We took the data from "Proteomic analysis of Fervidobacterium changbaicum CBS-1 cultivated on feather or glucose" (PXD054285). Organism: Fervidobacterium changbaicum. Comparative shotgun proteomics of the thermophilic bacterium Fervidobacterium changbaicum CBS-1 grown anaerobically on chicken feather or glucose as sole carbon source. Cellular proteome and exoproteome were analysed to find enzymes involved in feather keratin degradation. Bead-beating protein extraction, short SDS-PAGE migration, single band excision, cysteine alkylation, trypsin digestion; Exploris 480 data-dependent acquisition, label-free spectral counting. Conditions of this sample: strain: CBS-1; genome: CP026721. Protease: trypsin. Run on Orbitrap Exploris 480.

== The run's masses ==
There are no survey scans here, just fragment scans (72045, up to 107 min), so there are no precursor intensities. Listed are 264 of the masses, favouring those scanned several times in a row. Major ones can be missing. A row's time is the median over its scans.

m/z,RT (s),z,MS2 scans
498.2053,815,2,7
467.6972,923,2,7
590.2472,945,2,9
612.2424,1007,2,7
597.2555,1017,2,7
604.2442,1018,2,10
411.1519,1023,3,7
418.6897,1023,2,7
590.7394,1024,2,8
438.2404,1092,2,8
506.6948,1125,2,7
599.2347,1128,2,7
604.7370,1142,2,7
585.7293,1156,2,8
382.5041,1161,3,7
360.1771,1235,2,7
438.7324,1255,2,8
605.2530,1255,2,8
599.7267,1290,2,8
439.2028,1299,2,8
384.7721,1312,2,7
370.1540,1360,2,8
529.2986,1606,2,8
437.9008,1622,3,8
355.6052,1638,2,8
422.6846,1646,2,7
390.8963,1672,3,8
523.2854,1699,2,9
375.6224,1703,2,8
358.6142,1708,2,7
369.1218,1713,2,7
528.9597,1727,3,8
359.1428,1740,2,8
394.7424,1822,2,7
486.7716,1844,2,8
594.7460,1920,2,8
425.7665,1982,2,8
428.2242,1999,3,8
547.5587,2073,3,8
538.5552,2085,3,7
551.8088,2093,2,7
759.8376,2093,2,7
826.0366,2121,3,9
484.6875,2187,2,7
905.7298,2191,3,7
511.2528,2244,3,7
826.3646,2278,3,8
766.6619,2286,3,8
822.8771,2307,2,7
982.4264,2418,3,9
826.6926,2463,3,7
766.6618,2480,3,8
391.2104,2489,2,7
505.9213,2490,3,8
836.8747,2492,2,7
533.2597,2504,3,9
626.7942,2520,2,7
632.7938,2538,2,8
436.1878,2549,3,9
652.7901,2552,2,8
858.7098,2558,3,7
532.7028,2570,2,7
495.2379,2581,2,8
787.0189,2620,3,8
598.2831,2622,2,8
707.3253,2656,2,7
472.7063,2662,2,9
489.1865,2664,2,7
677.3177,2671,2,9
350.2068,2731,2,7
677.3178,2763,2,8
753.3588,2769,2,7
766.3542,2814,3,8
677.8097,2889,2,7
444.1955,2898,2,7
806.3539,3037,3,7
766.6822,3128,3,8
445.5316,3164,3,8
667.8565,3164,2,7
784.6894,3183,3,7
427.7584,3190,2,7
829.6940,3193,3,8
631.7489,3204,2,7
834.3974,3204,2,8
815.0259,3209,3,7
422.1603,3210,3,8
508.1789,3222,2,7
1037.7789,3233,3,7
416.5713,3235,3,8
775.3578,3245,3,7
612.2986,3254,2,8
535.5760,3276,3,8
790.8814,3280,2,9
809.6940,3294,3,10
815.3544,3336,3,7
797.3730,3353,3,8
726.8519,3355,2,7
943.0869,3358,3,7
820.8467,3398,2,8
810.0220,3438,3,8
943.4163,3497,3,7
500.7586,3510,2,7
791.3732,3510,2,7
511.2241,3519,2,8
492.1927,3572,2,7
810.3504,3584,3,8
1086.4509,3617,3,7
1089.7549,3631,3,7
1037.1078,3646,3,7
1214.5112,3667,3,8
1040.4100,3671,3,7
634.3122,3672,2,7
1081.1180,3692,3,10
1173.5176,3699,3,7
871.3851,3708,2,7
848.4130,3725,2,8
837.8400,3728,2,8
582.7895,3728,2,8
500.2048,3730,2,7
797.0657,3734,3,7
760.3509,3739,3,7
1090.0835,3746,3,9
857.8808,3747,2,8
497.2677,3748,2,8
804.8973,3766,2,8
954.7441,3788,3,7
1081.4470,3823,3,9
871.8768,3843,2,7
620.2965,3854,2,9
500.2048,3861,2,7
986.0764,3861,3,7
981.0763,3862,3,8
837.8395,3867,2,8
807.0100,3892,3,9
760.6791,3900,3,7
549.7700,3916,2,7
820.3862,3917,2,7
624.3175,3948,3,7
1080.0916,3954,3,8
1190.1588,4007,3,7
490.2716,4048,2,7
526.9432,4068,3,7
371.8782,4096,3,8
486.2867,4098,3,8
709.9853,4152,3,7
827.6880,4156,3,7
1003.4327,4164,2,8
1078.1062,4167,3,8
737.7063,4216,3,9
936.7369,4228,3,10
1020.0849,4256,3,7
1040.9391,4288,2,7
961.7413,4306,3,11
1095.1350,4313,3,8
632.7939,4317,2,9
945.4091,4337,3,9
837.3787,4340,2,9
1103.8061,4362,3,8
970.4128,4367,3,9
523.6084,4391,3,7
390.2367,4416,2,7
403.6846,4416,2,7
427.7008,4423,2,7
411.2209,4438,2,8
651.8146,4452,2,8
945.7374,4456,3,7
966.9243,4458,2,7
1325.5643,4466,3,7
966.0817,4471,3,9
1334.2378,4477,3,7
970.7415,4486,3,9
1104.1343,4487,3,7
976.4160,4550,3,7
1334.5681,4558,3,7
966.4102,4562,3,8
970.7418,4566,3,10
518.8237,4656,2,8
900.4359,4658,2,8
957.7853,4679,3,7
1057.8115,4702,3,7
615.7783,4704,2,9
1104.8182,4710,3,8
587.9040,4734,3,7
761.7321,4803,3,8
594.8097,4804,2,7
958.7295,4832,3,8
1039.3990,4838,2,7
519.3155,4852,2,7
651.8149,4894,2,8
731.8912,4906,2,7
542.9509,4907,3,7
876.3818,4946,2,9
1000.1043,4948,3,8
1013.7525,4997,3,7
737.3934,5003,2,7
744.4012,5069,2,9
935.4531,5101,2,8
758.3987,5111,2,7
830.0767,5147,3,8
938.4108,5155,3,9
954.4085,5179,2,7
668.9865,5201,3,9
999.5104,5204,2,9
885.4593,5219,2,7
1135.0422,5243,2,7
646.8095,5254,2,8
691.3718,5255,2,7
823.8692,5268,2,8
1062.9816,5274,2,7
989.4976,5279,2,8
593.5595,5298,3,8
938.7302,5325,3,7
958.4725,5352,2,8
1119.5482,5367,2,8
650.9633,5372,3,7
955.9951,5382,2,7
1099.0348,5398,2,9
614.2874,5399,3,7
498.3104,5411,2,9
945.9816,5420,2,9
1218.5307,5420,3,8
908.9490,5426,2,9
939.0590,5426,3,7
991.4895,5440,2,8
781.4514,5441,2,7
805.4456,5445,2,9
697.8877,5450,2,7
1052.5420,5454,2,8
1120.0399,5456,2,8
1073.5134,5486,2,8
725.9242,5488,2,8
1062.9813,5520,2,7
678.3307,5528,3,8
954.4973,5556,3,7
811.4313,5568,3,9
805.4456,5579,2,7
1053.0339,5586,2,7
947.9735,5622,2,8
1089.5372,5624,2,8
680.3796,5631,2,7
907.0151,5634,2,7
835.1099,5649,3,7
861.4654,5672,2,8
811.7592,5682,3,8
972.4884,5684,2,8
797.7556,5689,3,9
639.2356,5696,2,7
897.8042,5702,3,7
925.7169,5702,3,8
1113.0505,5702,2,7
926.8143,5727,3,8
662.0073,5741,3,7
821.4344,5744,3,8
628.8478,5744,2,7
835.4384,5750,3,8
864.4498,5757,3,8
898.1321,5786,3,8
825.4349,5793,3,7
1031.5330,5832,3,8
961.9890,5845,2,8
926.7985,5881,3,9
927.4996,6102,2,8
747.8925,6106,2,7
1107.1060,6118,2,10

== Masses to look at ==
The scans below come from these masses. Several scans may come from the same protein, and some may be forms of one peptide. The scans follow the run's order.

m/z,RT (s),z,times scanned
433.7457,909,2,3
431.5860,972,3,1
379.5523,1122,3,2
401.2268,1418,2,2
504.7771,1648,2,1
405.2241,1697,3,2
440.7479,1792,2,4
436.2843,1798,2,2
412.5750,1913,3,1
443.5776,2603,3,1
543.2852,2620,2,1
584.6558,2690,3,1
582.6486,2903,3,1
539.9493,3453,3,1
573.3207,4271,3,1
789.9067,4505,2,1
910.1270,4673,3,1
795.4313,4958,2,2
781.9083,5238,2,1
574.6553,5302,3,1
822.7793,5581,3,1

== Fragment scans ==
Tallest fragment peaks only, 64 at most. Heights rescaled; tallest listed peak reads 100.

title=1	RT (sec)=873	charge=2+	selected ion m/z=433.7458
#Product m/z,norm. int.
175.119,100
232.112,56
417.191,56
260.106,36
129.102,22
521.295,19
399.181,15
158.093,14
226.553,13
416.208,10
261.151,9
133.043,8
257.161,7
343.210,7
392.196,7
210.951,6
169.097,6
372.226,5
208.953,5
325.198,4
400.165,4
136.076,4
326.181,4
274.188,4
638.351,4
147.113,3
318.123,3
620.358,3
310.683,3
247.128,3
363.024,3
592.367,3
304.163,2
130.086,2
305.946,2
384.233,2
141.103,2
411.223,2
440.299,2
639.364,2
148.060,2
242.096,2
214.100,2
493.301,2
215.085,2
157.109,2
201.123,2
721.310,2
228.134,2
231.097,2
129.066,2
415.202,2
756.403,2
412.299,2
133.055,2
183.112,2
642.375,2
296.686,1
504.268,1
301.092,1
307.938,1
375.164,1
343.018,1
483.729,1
Annotation: none made
Peptide matches: unknown

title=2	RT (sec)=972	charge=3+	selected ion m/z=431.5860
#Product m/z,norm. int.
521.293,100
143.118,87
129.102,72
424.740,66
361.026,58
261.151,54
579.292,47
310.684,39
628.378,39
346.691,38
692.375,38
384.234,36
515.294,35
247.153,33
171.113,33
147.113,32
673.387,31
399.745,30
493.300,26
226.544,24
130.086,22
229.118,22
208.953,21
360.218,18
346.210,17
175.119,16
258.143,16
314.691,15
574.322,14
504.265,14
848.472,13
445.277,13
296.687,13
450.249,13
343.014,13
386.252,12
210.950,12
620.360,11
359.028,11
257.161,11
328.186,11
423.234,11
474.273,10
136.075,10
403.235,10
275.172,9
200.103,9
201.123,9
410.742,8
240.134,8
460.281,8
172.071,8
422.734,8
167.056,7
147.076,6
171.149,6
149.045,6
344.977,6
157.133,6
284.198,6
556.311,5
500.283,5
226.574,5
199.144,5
Annotation: 147.113 = y1, 275.172 = y2, 346.210 = y3, 445.277 = y4, 574.322 = y5, 673.387 = y6, 384.234 = b3, 521.293 = b4, 261.151 = b4²⁺, 620.360 = b5, 310.684 = b5²⁺, 360.218 = b6²⁺, 848.472 = b7, 424.740 = b7²⁺, 474.273 = b8²⁺, 129.102 = y1-H2O, 130.086 = y1-NH3, 257.161 = y2-H2O, 258.143 = y2-NH3, 556.311 = y5-H2O, 504.265 = b4-NH3, 493.300 = a4, 328.186 = internal-VVE
Peptide matches:
- RINHVVEVAQK: high

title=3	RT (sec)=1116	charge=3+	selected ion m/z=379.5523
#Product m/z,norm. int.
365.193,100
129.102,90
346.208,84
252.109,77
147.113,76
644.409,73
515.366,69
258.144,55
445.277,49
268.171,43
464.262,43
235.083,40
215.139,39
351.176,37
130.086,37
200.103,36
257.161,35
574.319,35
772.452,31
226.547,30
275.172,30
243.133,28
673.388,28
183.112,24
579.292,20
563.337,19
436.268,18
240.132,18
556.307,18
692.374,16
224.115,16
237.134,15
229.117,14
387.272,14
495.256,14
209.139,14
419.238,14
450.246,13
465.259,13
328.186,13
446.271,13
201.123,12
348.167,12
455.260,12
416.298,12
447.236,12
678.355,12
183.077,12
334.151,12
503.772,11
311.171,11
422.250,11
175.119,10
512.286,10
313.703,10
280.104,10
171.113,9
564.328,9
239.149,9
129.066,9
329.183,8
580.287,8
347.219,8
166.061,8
Against scan 2, the neutral mass is about 156.10 Da lighter. The peaks in common include scan 2's y1, y2, y3, y4, y5 and y6. Shifted by that mass: that scan's b4 to 365.193 (b3 here), b5 to 464.262 (b4 here), b7 to 692.374 (b6 here).
Annotation: 147.113 = y1, 275.172 = y2, 346.208 = y3, 445.277 = y4, 574.319 = y5, 673.388 = y6, 772.452 = y7, 455.260 = y8²⁺, 512.286 = y9²⁺, 365.193 = b3, 464.262 = b4, 692.374 = b6, 129.102 = y1-H2O, 130.086 = y1-NH3, 257.161 = y2-H2O, 258.144 = y2-NH3, 329.183 = y3-NH3, 556.307 = y5-H2O, 503.772 = y9-NH3²⁺, 348.167 = b3-NH3, 447.236 = b4-NH3, 436.268 = a4, 171.113 = internal-VA, 200.103 = internal-AQ, 201.123 = internal-VE-CO, 209.139 = internal-HV-CO, 224.115 = internal-NH-CO, 229.117 = internal-VE, 237.134 = internal-HV, 252.109 = internal-NH, 328.186 = internal-VVE, 351.176 = internal-NHV, 450.246 = internal-NHVV
Peptide matches:
- INHVVEVAQK: high

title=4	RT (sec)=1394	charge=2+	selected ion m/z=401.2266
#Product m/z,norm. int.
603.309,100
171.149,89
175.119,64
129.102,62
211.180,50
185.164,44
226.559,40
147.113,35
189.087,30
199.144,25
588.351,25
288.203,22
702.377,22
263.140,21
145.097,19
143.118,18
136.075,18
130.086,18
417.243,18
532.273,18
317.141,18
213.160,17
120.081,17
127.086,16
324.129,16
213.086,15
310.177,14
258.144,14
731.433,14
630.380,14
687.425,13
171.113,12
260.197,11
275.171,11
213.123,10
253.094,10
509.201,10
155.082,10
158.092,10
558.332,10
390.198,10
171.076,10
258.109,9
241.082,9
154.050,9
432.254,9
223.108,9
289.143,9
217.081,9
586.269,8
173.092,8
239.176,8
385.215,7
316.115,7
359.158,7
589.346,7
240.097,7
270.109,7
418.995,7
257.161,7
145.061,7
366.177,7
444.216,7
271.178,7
Annotation: 175.119 = y1, 288.203 = y2, 417.243 = y3, 532.273 = y4, 603.309 = y5, 702.377 = y6, 199.144 = b2, 158.092 = y1-NH3, 271.178 = y2-NH3, 171.149 = a2, 316.115 = internal-ADE
Peptide matches:
- VVADEIR: high

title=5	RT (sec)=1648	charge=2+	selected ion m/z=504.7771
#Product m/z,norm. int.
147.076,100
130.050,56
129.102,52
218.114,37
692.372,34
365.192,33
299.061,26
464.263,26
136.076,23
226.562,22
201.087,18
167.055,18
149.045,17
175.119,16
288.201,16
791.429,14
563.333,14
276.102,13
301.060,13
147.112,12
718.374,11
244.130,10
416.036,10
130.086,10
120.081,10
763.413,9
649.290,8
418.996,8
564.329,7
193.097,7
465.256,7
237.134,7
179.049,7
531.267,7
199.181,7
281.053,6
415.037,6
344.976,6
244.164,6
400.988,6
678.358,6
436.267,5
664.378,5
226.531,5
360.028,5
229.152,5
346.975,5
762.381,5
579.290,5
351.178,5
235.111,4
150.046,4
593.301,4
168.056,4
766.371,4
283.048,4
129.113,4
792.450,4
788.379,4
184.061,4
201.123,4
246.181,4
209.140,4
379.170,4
Relative to scan 3, this peptide measures about 128.10 Da lighter. The peaks in common include that scan's b3, b4 and b6. Moved by the same mass: that scan's y2 to 147.076 (y1 here), y3 to 218.114 (y2 here).
Annotation: 147.076 = y1, 218.114 = y2, 365.192 = b3, 464.263 = b4, 563.333 = b5, 692.372 = b6, 130.050 = y1-NH3, 201.087 = y2-NH3, 763.413 = y7-H2O, 436.267 = a4, 664.378 = a6, 209.140 = internal-HV-CO, 237.134 = internal-HV, 351.178 = internal-NHV
Peptide matches:
- INHVVEVAQ: high

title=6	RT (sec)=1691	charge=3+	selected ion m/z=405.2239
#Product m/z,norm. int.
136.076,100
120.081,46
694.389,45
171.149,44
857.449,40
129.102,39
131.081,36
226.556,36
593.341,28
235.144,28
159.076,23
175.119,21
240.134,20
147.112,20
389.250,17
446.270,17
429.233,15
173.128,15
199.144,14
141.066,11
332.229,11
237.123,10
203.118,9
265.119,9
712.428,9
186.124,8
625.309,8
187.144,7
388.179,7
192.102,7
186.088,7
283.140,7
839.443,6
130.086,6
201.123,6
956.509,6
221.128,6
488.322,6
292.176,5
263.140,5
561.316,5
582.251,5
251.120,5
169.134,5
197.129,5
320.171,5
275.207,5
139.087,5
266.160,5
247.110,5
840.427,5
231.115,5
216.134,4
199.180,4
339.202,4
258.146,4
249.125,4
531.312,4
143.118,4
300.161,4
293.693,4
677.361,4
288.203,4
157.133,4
Annotation: 147.112 = y1, 275.207 = y2, 332.229 = y3, 446.270 = y4, 593.341 = y5, 694.389 = y6, 857.449 = y7, 429.233 = y7²⁺, 956.509 = y8, 159.076 = b2, 258.146 = b3, 129.102 = y1-H2O, 130.086 = y1-NH3, 677.361 = y6-NH3, 839.443 = y7-H2O, 840.427 = y7-NH3, 141.066 = b2-H2O, 240.134 = b3-H2O, 339.202 = b4-H2O, 131.081 = a2, 171.149 = internal-VV-CO, 173.128 = internal-TV-CO, 186.124 = internal-GK, 199.144 = internal-VV, 201.123 = internal-TV, 221.128 = internal-TF-CO, 235.144 = internal-VY-CO, 237.123 = internal-YT-CO, 249.125 = internal-TF, 263.140 = internal-VY, 265.119 = internal-YT, 120.081 = imm. F, 136.076 = imm. Y
Peptide matches:
- GTVVYTFNGKK: high

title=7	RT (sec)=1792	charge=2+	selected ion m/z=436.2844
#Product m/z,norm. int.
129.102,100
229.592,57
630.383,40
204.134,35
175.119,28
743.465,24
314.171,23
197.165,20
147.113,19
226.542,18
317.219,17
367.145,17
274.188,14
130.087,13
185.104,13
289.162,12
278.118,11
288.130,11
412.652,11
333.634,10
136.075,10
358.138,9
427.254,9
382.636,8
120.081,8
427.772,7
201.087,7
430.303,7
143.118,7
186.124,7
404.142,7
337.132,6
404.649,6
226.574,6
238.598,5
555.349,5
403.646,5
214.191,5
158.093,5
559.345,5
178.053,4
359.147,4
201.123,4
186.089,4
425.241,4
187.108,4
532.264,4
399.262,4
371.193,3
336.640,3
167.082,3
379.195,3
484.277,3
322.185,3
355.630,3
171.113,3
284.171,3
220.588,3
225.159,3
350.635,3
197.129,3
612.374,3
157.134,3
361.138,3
Annotation: 147.113 = y1, 204.134 = y2, 317.219 = y3, 430.303 = y4, 559.345 = y5, 630.383 = y6, 743.465 = y7, 555.349 = b5, 129.102 = y1-H2O, 130.087 = y1-NH3, 186.124 = y2-H2O, 187.108 = y2-NH3, 612.374 = y6-H2O, 225.159 = b2-NH3, 425.241 = b4-NH3, 214.191 = a2, 427.772 = prec-NH3²⁺, 314.171 = internal-IAE, 427.254 = internal-IAEI
Peptide matches:
- KIAEILGK: high

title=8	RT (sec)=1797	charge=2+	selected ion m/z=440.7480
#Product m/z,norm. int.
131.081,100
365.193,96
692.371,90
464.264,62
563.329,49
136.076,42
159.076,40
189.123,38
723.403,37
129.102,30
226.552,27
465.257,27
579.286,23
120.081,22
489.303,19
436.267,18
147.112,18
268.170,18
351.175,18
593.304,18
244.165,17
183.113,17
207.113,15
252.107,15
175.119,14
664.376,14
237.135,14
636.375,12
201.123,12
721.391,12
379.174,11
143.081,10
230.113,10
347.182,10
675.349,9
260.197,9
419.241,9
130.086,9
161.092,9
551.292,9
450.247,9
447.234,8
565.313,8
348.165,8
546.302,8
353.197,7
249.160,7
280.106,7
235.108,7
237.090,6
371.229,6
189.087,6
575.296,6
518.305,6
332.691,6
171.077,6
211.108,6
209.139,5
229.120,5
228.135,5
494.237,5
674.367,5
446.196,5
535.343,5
Against scan 5, the neutral mass is about 128.06 Da lighter. Shared peaks include scan 5's b3, b4, b5 and b6.
Annotation: 189.123 = y2, 228.135 = b2, 365.193 = b3, 464.264 = b4, 563.329 = b5, 692.371 = b6, 211.108 = b2-NH3, 347.182 = b3-H2O, 348.165 = b3-NH3, 447.234 = b4-NH3, 546.302 = b5-NH3, 674.367 = b6-H2O, 675.349 = b6-NH3, 436.267 = a4, 664.376 = a6, 351.175 = internal-NHV, 450.247 = internal-NHVV
Peptide matches:
- INHVVEVA: fairly high

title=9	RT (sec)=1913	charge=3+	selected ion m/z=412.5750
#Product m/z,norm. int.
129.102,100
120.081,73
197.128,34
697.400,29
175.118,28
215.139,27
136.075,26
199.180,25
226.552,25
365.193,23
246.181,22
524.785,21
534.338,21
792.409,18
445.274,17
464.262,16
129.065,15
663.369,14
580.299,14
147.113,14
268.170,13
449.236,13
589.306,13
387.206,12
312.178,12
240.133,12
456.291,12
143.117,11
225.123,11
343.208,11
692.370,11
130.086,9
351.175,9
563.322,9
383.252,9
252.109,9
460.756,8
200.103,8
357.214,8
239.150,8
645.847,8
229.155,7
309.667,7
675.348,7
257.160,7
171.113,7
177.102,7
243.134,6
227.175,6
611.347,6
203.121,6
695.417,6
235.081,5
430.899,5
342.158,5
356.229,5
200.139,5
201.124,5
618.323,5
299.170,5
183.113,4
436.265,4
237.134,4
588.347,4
Compared with scan 3, the neutral mass is about 99.07 Da heavier. Shared peaks include scan 3's b3, b4 and b6. Moved by the same mass: that scan's y1 to 246.181 (y2 here), y3 to 445.274 (y4 here).
Annotation: 246.181 = y2, 445.274 = y4, 436.265 = y8²⁺, 365.193 = b3, 464.262 = b4, 692.370 = b6, 229.155 = y2-NH3, 356.229 = y3-H2O, 357.214 = y3-NH3, 675.348 = b6-NH3, 200.139 = a2
Peptide matches:
- INHVVEVAQKV: fairly high

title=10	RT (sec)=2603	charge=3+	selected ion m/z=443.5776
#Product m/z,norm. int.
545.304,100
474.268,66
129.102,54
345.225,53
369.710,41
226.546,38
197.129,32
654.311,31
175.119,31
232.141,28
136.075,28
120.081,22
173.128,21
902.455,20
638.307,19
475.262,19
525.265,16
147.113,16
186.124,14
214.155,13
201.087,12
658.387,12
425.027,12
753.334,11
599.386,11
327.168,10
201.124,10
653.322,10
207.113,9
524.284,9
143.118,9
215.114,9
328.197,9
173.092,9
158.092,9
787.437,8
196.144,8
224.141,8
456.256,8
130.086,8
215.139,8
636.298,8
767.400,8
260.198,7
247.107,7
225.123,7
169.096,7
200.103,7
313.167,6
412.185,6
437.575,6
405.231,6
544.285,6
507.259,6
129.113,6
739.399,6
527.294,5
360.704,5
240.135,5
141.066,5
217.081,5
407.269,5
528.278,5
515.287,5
Annotation: 175.119 = y1, 232.141 = y2, 345.225 = y3, 474.268 = y4, 545.304 = y5, 658.387 = y6, 787.437 = y7, 902.455 = y8, 544.285 = y10²⁺, 158.092 = y1-NH3, 215.114 = y2-NH3, 328.197 = y3-NH3, 456.256 = y4-H2O, 527.294 = y5-H2O, 528.278 = y5-NH3, 224.141 = b2-H2O, 225.123 = b2-NH3, 524.284 = b5-H2O, 525.265 = b5-NH3, 653.322 = b6-H2O, 654.311 = b6-NH3, 327.168 = b6-H2O²⁺, 767.400 = b7-NH3, 214.155 = a2, 437.575 = prec-H2O³⁺, 173.092 = internal-AE-CO, 186.124 = internal-GK, 201.087 = internal-AE, 129.113 = imm. R
Peptide matches:
- QLGKDEIAELGR: high

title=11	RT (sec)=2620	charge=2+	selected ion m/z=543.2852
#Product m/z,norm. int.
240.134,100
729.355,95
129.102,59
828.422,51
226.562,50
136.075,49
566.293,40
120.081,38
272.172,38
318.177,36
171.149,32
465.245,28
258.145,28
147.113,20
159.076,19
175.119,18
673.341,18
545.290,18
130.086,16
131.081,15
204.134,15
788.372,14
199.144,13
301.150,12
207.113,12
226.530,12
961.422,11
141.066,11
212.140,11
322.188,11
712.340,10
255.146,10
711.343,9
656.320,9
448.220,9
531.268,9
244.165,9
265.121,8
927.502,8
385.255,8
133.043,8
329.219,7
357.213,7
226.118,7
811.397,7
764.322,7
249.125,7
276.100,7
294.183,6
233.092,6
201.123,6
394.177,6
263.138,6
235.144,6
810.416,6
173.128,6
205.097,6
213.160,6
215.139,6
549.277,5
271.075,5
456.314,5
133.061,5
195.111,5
Relative to scan 6, the neutral mass is about 128.09 Da lighter. The peaks in common include scan 6's b2, b3 and y1. Shifted by that mass: that scan's y3 to 204.134 (y2 here), y4 to 318.177 (y3 here), y5 to 465.245 (y4 here), y6 to 566.293 (y5 here), y7 to 729.355 (y6 here).
Annotation: 147.113 = y1, 204.134 = y2, 318.177 = y3, 465.245 = y4, 566.293 = y5, 729.355 = y6, 828.422 = y7, 927.502 = y8, 159.076 = b2, 258.145 = b3, 357.213 = b4, 129.102 = y1-H2O, 130.086 = y1-NH3, 301.150 = y3-NH3, 448.220 = y4-NH3, 711.343 = y6-H2O, 810.416 = y7-H2O, 811.397 = y7-NH3, 141.066 = b2-H2O, 240.134 = b3-H2O, 131.081 = a2, 329.219 = a4, 171.149 = internal-VV-CO, 173.128 = internal-TV-CO, 199.144 = internal-VV, 201.123 = internal-TV, 235.144 = internal-VY-CO, 249.125 = internal-TF, 263.138 = internal-VY, 265.121 = internal-YT, 120.081 = imm. F, 136.075 = imm. Y
Peptide matches:
- GTVVYTFNGK: high

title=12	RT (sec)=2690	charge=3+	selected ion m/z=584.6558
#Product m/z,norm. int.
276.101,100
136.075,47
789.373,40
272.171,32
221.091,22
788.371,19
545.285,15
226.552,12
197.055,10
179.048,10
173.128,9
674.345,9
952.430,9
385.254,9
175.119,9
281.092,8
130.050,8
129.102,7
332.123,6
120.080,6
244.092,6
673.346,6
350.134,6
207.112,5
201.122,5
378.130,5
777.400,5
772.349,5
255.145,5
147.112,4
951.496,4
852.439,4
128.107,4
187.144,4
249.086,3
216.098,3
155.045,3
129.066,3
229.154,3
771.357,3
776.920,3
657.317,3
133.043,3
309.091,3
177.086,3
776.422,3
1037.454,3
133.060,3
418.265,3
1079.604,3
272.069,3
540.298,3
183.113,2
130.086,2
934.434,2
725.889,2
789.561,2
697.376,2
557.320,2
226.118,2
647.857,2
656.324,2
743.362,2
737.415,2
Annotation: 147.112 = y1, 418.265 = y4, 737.415 = y7, 852.439 = y8, 951.496 = y9, 1079.604 = y10, 540.298 = y10²⁺, 647.857 = y12²⁺, 697.376 = y13²⁺, 725.889 = y14²⁺, 776.422 = y15²⁺, 201.122 = b2, 545.285 = b6, 673.346 = b7, 129.102 = y1-H2O, 130.086 = y1-NH3, 229.154 = y2-NH3, 183.113 = b2-H2O, 656.324 = b7-NH3, 173.128 = a2, 136.075 = imm. Y, 776.920 = y15²⁺ isotope
Peptide matches:
- VTTGVSQKVDGYVATVK: high

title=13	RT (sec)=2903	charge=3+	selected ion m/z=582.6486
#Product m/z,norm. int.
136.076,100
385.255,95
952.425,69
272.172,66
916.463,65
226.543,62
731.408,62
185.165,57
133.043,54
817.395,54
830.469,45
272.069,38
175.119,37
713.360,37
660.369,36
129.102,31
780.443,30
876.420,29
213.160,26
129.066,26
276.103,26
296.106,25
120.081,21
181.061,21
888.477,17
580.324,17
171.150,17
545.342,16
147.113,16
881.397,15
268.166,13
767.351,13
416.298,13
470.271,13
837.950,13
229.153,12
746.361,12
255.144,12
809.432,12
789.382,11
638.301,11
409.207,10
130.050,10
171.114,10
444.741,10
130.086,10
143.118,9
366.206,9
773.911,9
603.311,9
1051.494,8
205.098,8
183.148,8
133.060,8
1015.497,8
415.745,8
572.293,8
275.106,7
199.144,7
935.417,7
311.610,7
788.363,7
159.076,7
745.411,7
Annotation: 147.113 = y1, 416.298 = y3, 545.342 = y4, 660.369 = y5, 731.408 = y6, 366.206 = y6²⁺, 830.469 = y7, 415.745 = y7²⁺, 809.432 = y15²⁺, 837.950 = y16²⁺, 129.066 = b2, 746.361 = b8, 817.395 = b9, 409.207 = b9²⁺, 916.463 = b10, 129.102 = y1-H2O, 130.086 = y1-NH3, 713.360 = b15-H2O²⁺, 120.081 = imm. F
Peptide matches:
- AGEAGRGFAVVADEIRK: high

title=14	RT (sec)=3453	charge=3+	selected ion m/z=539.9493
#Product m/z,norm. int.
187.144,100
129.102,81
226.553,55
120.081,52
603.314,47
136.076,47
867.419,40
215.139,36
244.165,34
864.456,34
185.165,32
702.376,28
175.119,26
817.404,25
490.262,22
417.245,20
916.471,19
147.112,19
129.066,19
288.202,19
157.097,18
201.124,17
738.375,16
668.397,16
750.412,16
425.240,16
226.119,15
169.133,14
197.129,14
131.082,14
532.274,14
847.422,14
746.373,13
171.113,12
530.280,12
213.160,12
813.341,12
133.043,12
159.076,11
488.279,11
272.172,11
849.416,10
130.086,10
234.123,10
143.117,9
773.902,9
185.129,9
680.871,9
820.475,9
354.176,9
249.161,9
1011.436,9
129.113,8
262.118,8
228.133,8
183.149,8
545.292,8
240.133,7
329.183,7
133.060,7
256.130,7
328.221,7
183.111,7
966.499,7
Against scan 13, this peptide measures about 128.10 Da lighter. Shared peaks include scan 13's b2, b9 and b10. Shifted by that mass: scan 13's y3 to 288.202 (y2 here), y4 to 417.245 (y3 here), y5 to 532.274 (y4 here), y6 to 603.314 (y5 here), y7 to 702.376 (y6 here).
Annotation: 175.119 = y1, 288.202 = y2, 417.245 = y3, 532.274 = y4, 603.314 = y5, 702.376 = y6, 680.871 = y13²⁺, 773.902 = y15²⁺, 129.066 = b2, 817.404 = b9, 916.471 = b10, 530.280 = y10-NH3²⁺, 120.081 = imm. F, 129.113 = imm. R
Peptide matches:
- AGEAGRGFAVVADEIR: high
Apparently also in the isolation window: TLNFLSANAK, 2+, precursor 539.80. Ions: 147.112 = y1, 215.139 = b2, 329.183 = b3, 490.262 = y5, 750.412 = y7, 864.456 = y8

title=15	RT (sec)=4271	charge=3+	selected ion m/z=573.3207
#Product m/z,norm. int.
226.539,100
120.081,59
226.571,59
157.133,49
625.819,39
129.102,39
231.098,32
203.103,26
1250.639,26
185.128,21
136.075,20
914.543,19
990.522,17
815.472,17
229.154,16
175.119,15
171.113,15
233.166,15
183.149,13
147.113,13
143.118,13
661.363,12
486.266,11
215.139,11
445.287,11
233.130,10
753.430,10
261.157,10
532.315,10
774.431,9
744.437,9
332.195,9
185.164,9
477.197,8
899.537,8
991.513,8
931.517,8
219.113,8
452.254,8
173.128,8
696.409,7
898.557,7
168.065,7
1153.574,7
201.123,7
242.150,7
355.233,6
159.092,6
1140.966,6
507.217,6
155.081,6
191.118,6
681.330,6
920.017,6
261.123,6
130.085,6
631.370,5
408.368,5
Annotation: 147.113 = y1, 445.287 = y4, 661.363 = y6, 452.254 = y8²⁺, 990.522 = y9, 1153.574 = y10, 1250.639 = y11, 625.819 = y11²⁺, 185.128 = b2, 242.150 = b3, 355.233 = b4, 815.472 = b8, 129.102 = y1-H2O, 130.085 = y1-NH3, 157.133 = a2, 477.197 = internal-PYSE, 136.075 = imm. Y
Peptide matches:
- AIGIIPYSEITDAARK: high

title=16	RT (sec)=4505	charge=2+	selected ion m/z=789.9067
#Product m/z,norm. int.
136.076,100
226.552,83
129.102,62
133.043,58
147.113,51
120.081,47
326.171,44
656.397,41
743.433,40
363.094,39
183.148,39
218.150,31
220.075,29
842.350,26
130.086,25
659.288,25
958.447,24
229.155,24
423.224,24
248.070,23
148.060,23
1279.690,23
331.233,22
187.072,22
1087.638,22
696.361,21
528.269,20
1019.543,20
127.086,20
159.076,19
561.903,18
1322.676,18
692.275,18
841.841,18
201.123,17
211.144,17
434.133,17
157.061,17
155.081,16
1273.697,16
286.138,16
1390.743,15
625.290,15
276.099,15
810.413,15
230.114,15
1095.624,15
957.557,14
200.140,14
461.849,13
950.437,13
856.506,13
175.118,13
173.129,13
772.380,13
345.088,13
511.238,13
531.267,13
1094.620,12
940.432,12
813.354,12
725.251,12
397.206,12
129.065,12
Annotation: 147.113 = y1, 1087.638 = y10, 1273.697 = y12, 159.076 = b2, 129.102 = y1-H2O, 130.086 = y1-NH3
Peptide matches:
- TGM[Oxidation]GESLNAIVELTK: fairly high

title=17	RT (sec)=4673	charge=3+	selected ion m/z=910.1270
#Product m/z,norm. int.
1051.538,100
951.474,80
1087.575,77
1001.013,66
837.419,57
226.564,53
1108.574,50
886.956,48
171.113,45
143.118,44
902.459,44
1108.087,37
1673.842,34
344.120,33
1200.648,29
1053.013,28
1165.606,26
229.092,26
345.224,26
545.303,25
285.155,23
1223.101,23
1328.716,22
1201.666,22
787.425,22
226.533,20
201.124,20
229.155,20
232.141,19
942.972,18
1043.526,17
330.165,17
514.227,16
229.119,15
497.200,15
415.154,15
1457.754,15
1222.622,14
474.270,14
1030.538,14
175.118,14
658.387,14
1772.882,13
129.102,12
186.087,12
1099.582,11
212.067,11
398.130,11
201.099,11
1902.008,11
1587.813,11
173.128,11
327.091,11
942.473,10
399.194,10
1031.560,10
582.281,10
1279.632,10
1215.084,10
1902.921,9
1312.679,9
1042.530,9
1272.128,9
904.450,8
Relative to scan 10, this peptide measures about 1399.65 Da heavier. The peaks in common include that scan's y1, y2, y3, y4, y5, y6, y7 and y8.
Annotation: 175.118 = y1, 232.141 = y2, 345.224 = y3, 474.270 = y4, 545.303 = y5, 658.387 = y6, 787.425 = y7, 902.459 = y8, 1030.538 = y9, 1087.575 = y10, 1200.648 = y11, 1328.716 = y12, 1457.754 = y13, 1673.842 = y15, 837.419 = y15²⁺, 1772.882 = y16, 886.956 = y16²⁺, 951.474 = y17²⁺, 1001.013 = y18²⁺, 1051.538 = y19²⁺, 1108.087 = y20²⁺, 1165.606 = y21²⁺, 1222.622 = y22²⁺, 1279.632 = y23²⁺, 171.113 = b2, 285.155 = b3, 399.194 = b4, 514.227 = b5, 942.473 = y17-H2O²⁺, 942.972 = y17-NH3²⁺, 1042.530 = y19-H2O²⁺, 497.200 = b5-NH3, 143.118 = a2, 904.450 = prec-NH3³⁺, 173.128 = internal-TV-CO, 186.087 = internal-AN, 201.099 = internal-NN-CO, 201.124 = internal-TV, 229.092 = internal-NN, 229.119 = internal-DL, 330.165 = internal-DLT, 344.120 = internal-NND, 415.154 = internal-ANND
Peptide matches:
- VANNDLTVEVSEEQLGKDEIAELGR: high

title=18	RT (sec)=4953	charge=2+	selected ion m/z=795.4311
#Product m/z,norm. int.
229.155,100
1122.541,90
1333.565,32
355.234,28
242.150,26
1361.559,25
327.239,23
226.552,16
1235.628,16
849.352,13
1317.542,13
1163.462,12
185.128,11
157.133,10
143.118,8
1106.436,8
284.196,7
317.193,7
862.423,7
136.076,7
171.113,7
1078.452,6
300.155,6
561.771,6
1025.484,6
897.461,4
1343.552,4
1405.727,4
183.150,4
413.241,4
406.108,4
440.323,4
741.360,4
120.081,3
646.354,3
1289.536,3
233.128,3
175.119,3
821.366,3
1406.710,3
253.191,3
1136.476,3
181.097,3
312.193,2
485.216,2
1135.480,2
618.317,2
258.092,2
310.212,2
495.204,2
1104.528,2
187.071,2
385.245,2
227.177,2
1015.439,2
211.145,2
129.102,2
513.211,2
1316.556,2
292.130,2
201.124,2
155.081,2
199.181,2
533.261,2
Against scan 15, the neutral mass is about 128.09 Da lighter. Shared peaks include scan 15's b2, b3 and b4. Moved by the same mass, divided by the ion's charge: that scan's y4 to 317.193 (y3 here), y9 to 862.423 (y8 here), y10 to 1025.484 (y9 here), y11 to 1122.541 (y10 here), y11²⁺ to 561.771 (y10²⁺ here).
Annotation: 175.119 = y1, 317.193 = y3, 646.354 = y6, 862.423 = y8, 1025.484 = y9, 1122.541 = y10, 561.771 = y10²⁺, 1235.628 = y11, 618.317 = y11²⁺, 1405.727 = y13, 185.128 = b2, 242.150 = b3, 355.234 = b4, 1104.528 = y10-H2O, 157.133 = a2, 327.239 = a4, 284.196 = internal-IGI, 136.076 = imm. Y
Peptide matches:
- AIGIIPYSEITDAAR: high

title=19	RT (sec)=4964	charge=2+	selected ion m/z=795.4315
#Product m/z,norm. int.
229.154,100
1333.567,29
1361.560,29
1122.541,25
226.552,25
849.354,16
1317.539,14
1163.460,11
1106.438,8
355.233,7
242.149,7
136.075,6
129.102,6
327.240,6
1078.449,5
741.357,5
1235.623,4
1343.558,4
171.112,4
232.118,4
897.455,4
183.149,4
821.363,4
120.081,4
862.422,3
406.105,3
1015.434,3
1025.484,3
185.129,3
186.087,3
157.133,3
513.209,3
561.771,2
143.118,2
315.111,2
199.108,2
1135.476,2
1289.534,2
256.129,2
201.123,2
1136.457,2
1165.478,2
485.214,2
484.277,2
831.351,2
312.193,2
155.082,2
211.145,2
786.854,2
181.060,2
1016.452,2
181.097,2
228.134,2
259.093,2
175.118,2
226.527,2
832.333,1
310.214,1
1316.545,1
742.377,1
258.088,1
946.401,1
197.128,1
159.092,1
Same precursor as scan 18 and at about the same time. The peaks in common include that scan's b3, b4, y1, y8, y9, y10, y10²⁺ and y11.
Annotation: 175.118 = y1, 862.422 = y8, 1025.484 = y9, 1122.541 = y10, 561.771 = y10²⁺, 1235.623 = y11, 185.129 = b2, 242.149 = b3, 355.233 = b4, 157.133 = a2, 327.240 = a4, 136.075 = imm. Y
Peptide matches:
- AIGIIPYSEITDAAR: high

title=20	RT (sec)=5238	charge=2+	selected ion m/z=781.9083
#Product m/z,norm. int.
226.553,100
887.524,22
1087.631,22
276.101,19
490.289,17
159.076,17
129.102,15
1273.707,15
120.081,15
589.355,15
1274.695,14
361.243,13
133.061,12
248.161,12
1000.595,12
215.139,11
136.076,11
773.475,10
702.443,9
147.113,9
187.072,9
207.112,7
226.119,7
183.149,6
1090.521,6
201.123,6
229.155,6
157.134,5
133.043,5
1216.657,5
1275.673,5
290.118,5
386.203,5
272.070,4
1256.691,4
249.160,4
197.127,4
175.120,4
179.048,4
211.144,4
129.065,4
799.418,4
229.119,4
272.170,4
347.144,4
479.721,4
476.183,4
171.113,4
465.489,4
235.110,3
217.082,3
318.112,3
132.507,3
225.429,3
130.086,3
Compared with scan 16, the neutral mass is about 16.00 Da lighter. Recurring here: that scan's b2, y1, y10 and y12.
Annotation: 147.113 = y1, 248.161 = y2, 361.243 = y3, 490.289 = y4, 589.355 = y5, 702.443 = y6, 773.475 = y7, 887.524 = y8, 1000.595 = y9, 1087.631 = y10, 1216.657 = y11, 1273.707 = y12, 159.076 = b2, 290.118 = b3, 347.144 = b4, 476.183 = b5, 129.102 = y1-H2O, 130.086 = y1-NH3, 1256.691 = y12-NH3, 318.112 = internal-MGE, 386.203 = internal-SLNA
Peptide matches:
- TGMGESLNAIVELTK: high

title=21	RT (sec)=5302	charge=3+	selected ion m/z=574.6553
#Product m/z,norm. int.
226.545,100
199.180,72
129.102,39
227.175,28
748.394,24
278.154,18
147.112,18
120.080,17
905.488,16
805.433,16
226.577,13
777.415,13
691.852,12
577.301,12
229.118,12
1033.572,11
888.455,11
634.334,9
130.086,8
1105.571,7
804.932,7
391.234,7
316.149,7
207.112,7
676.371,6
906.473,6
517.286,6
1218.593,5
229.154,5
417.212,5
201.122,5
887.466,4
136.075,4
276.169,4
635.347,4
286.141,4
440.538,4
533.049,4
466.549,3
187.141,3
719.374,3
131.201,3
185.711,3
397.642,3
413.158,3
Annotation: 147.112 = y1, 278.154 = y2, 391.234 = y3, 577.301 = y5, 676.371 = y6, 777.415 = y7, 905.488 = y8, 1033.572 = y9, 517.286 = y9²⁺, 634.334 = y11²⁺, 691.852 = y12²⁺, 748.394 = y13²⁺, 804.932 = y14²⁺, 227.175 = b2, 129.102 = y1-H2O, 130.086 = y1-NH3, 887.466 = y8-H2O, 888.455 = y8-NH3, 199.180 = a2, 201.122 = internal-TV, 229.118 = internal-ID, 276.169 = internal-FK, 286.141 = internal-VGE, 316.149 = internal-IDS, 120.080 = imm. F
Peptide matches:
- ILIDSFKQTVGEIMK: high

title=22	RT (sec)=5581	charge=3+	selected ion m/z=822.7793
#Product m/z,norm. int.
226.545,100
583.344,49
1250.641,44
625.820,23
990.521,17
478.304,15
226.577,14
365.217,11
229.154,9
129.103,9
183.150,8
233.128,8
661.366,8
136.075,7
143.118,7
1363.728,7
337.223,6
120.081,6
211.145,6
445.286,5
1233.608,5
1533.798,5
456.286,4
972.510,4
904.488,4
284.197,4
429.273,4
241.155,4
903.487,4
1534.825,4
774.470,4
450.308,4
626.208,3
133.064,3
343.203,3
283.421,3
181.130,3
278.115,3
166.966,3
Against scan 15, this peptide measures about 748.38 Da heavier. Shared peaks include that scan's y4, y6, y11 and y11²⁺. Shifted by that mass: scan 15's b3 to 990.521 (b10 here).
Annotation: 445.286 = y4, 661.366 = y6, 903.487 = y8, 1250.641 = y11, 625.820 = y11²⁺, 1363.728 = y12, 1533.798 = y14, 990.521 = b10, 129.103 = y1-H2O, 1233.608 = y11-NH3, 972.510 = b10-H2O, 143.118 = a2, 284.197 = internal-IGI, 136.075 = imm. Y, 904.488 = y8 isotope
Peptide matches:
- IGSYNLTAIGIIPYSEITDAARK: fairly high

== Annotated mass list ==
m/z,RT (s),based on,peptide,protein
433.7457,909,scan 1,unlabelled,-
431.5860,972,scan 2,RINHVVEVAQK,Methyl-accepting chemotaxis protein (A0ABX5QQM5)
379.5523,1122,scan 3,INHVVEVAQK,Methyl-accepting chemotaxis protein (A0ABX5QQM5)
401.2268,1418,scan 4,VVADEIR,Methyl-accepting chemotaxis protein (A0ABX5QQM5)
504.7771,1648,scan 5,INHVVEVAQ,Methyl-accepting chemotaxis protein (A0ABX5QQM5)
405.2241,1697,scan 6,GTVVYTFNGKK,Methyl-accepting chemotaxis protein (A0ABX5QQM5)
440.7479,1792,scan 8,INHVVEVA,Methyl-accepting chemotaxis protein (A0ABX5QQM5)
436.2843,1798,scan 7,KIAEILGK,Methyl-accepting chemotaxis protein (A0ABX5QQM5)
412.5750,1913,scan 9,INHVVEVAQKV,Methyl-accepting chemotaxis protein (A0ABX5QQM5)
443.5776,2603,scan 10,QLGKDEIAELGR,Methyl-accepting chemotaxis protein (A0ABX5QQM5)
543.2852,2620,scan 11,GTVVYTFNGK,Methyl-accepting chemotaxis protein (A0ABX5QQM5)
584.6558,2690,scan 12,VTTGVSQKVDGYVATVK,Methyl-accepting chemotaxis protein (A0ABX5QQM5)
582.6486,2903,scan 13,AGEAGRGFAVVADEIRK,Methyl-accepting chemotaxis protein (A0ABX5QQM5)
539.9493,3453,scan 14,AGEAGRGFAVVADEIR,Methyl-accepting chemotaxis protein (A0ABX5QQM5)
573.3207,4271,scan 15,AIGIIPYSEITDAARK,Methyl-accepting chemotaxis protein (A0ABX5QQM5)
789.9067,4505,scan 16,TGM[Oxidation]GESLNAIVELTK,Methyl-accepting chemotaxis protein (A0ABX5QQM5)
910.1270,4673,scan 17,VANNDLTVEVSEEQLGKDEIAELGR,Methyl-accepting chemotaxis protein (A0ABX5QQM5)
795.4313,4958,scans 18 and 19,AIGIIPYSEITDAAR,Methyl-accepting chemotaxis protein (A0ABX5QQM5)
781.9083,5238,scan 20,TGMGESLNAIVELTK,Methyl-accepting chemotaxis protein (A0ABX5QQM5)
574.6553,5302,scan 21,ILIDSFKQTVGEIMK,Methyl-accepting chemotaxis protein (A0ABX5QQM5)
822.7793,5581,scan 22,IGSYNLTAIGIIPYSEITDAARK,Methyl-accepting chemotaxis protein (A0ABX5QQM5)

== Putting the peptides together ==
- Scans 2, 3, 4, 5, 6, 7, 8, 9, 10, 11, 12, 13, 14, 15, 16, 17, 18, 19, 20, 21 and 22: 19 peptides of Methyl-accepting chemotaxis protein (CBS1_00925, A0ABX5QQM5). These scans cover residues 239-249, 256-278, 308-343, 347-361, 459-473, 506-522, 533-540 and 551-567 of its 662 residues.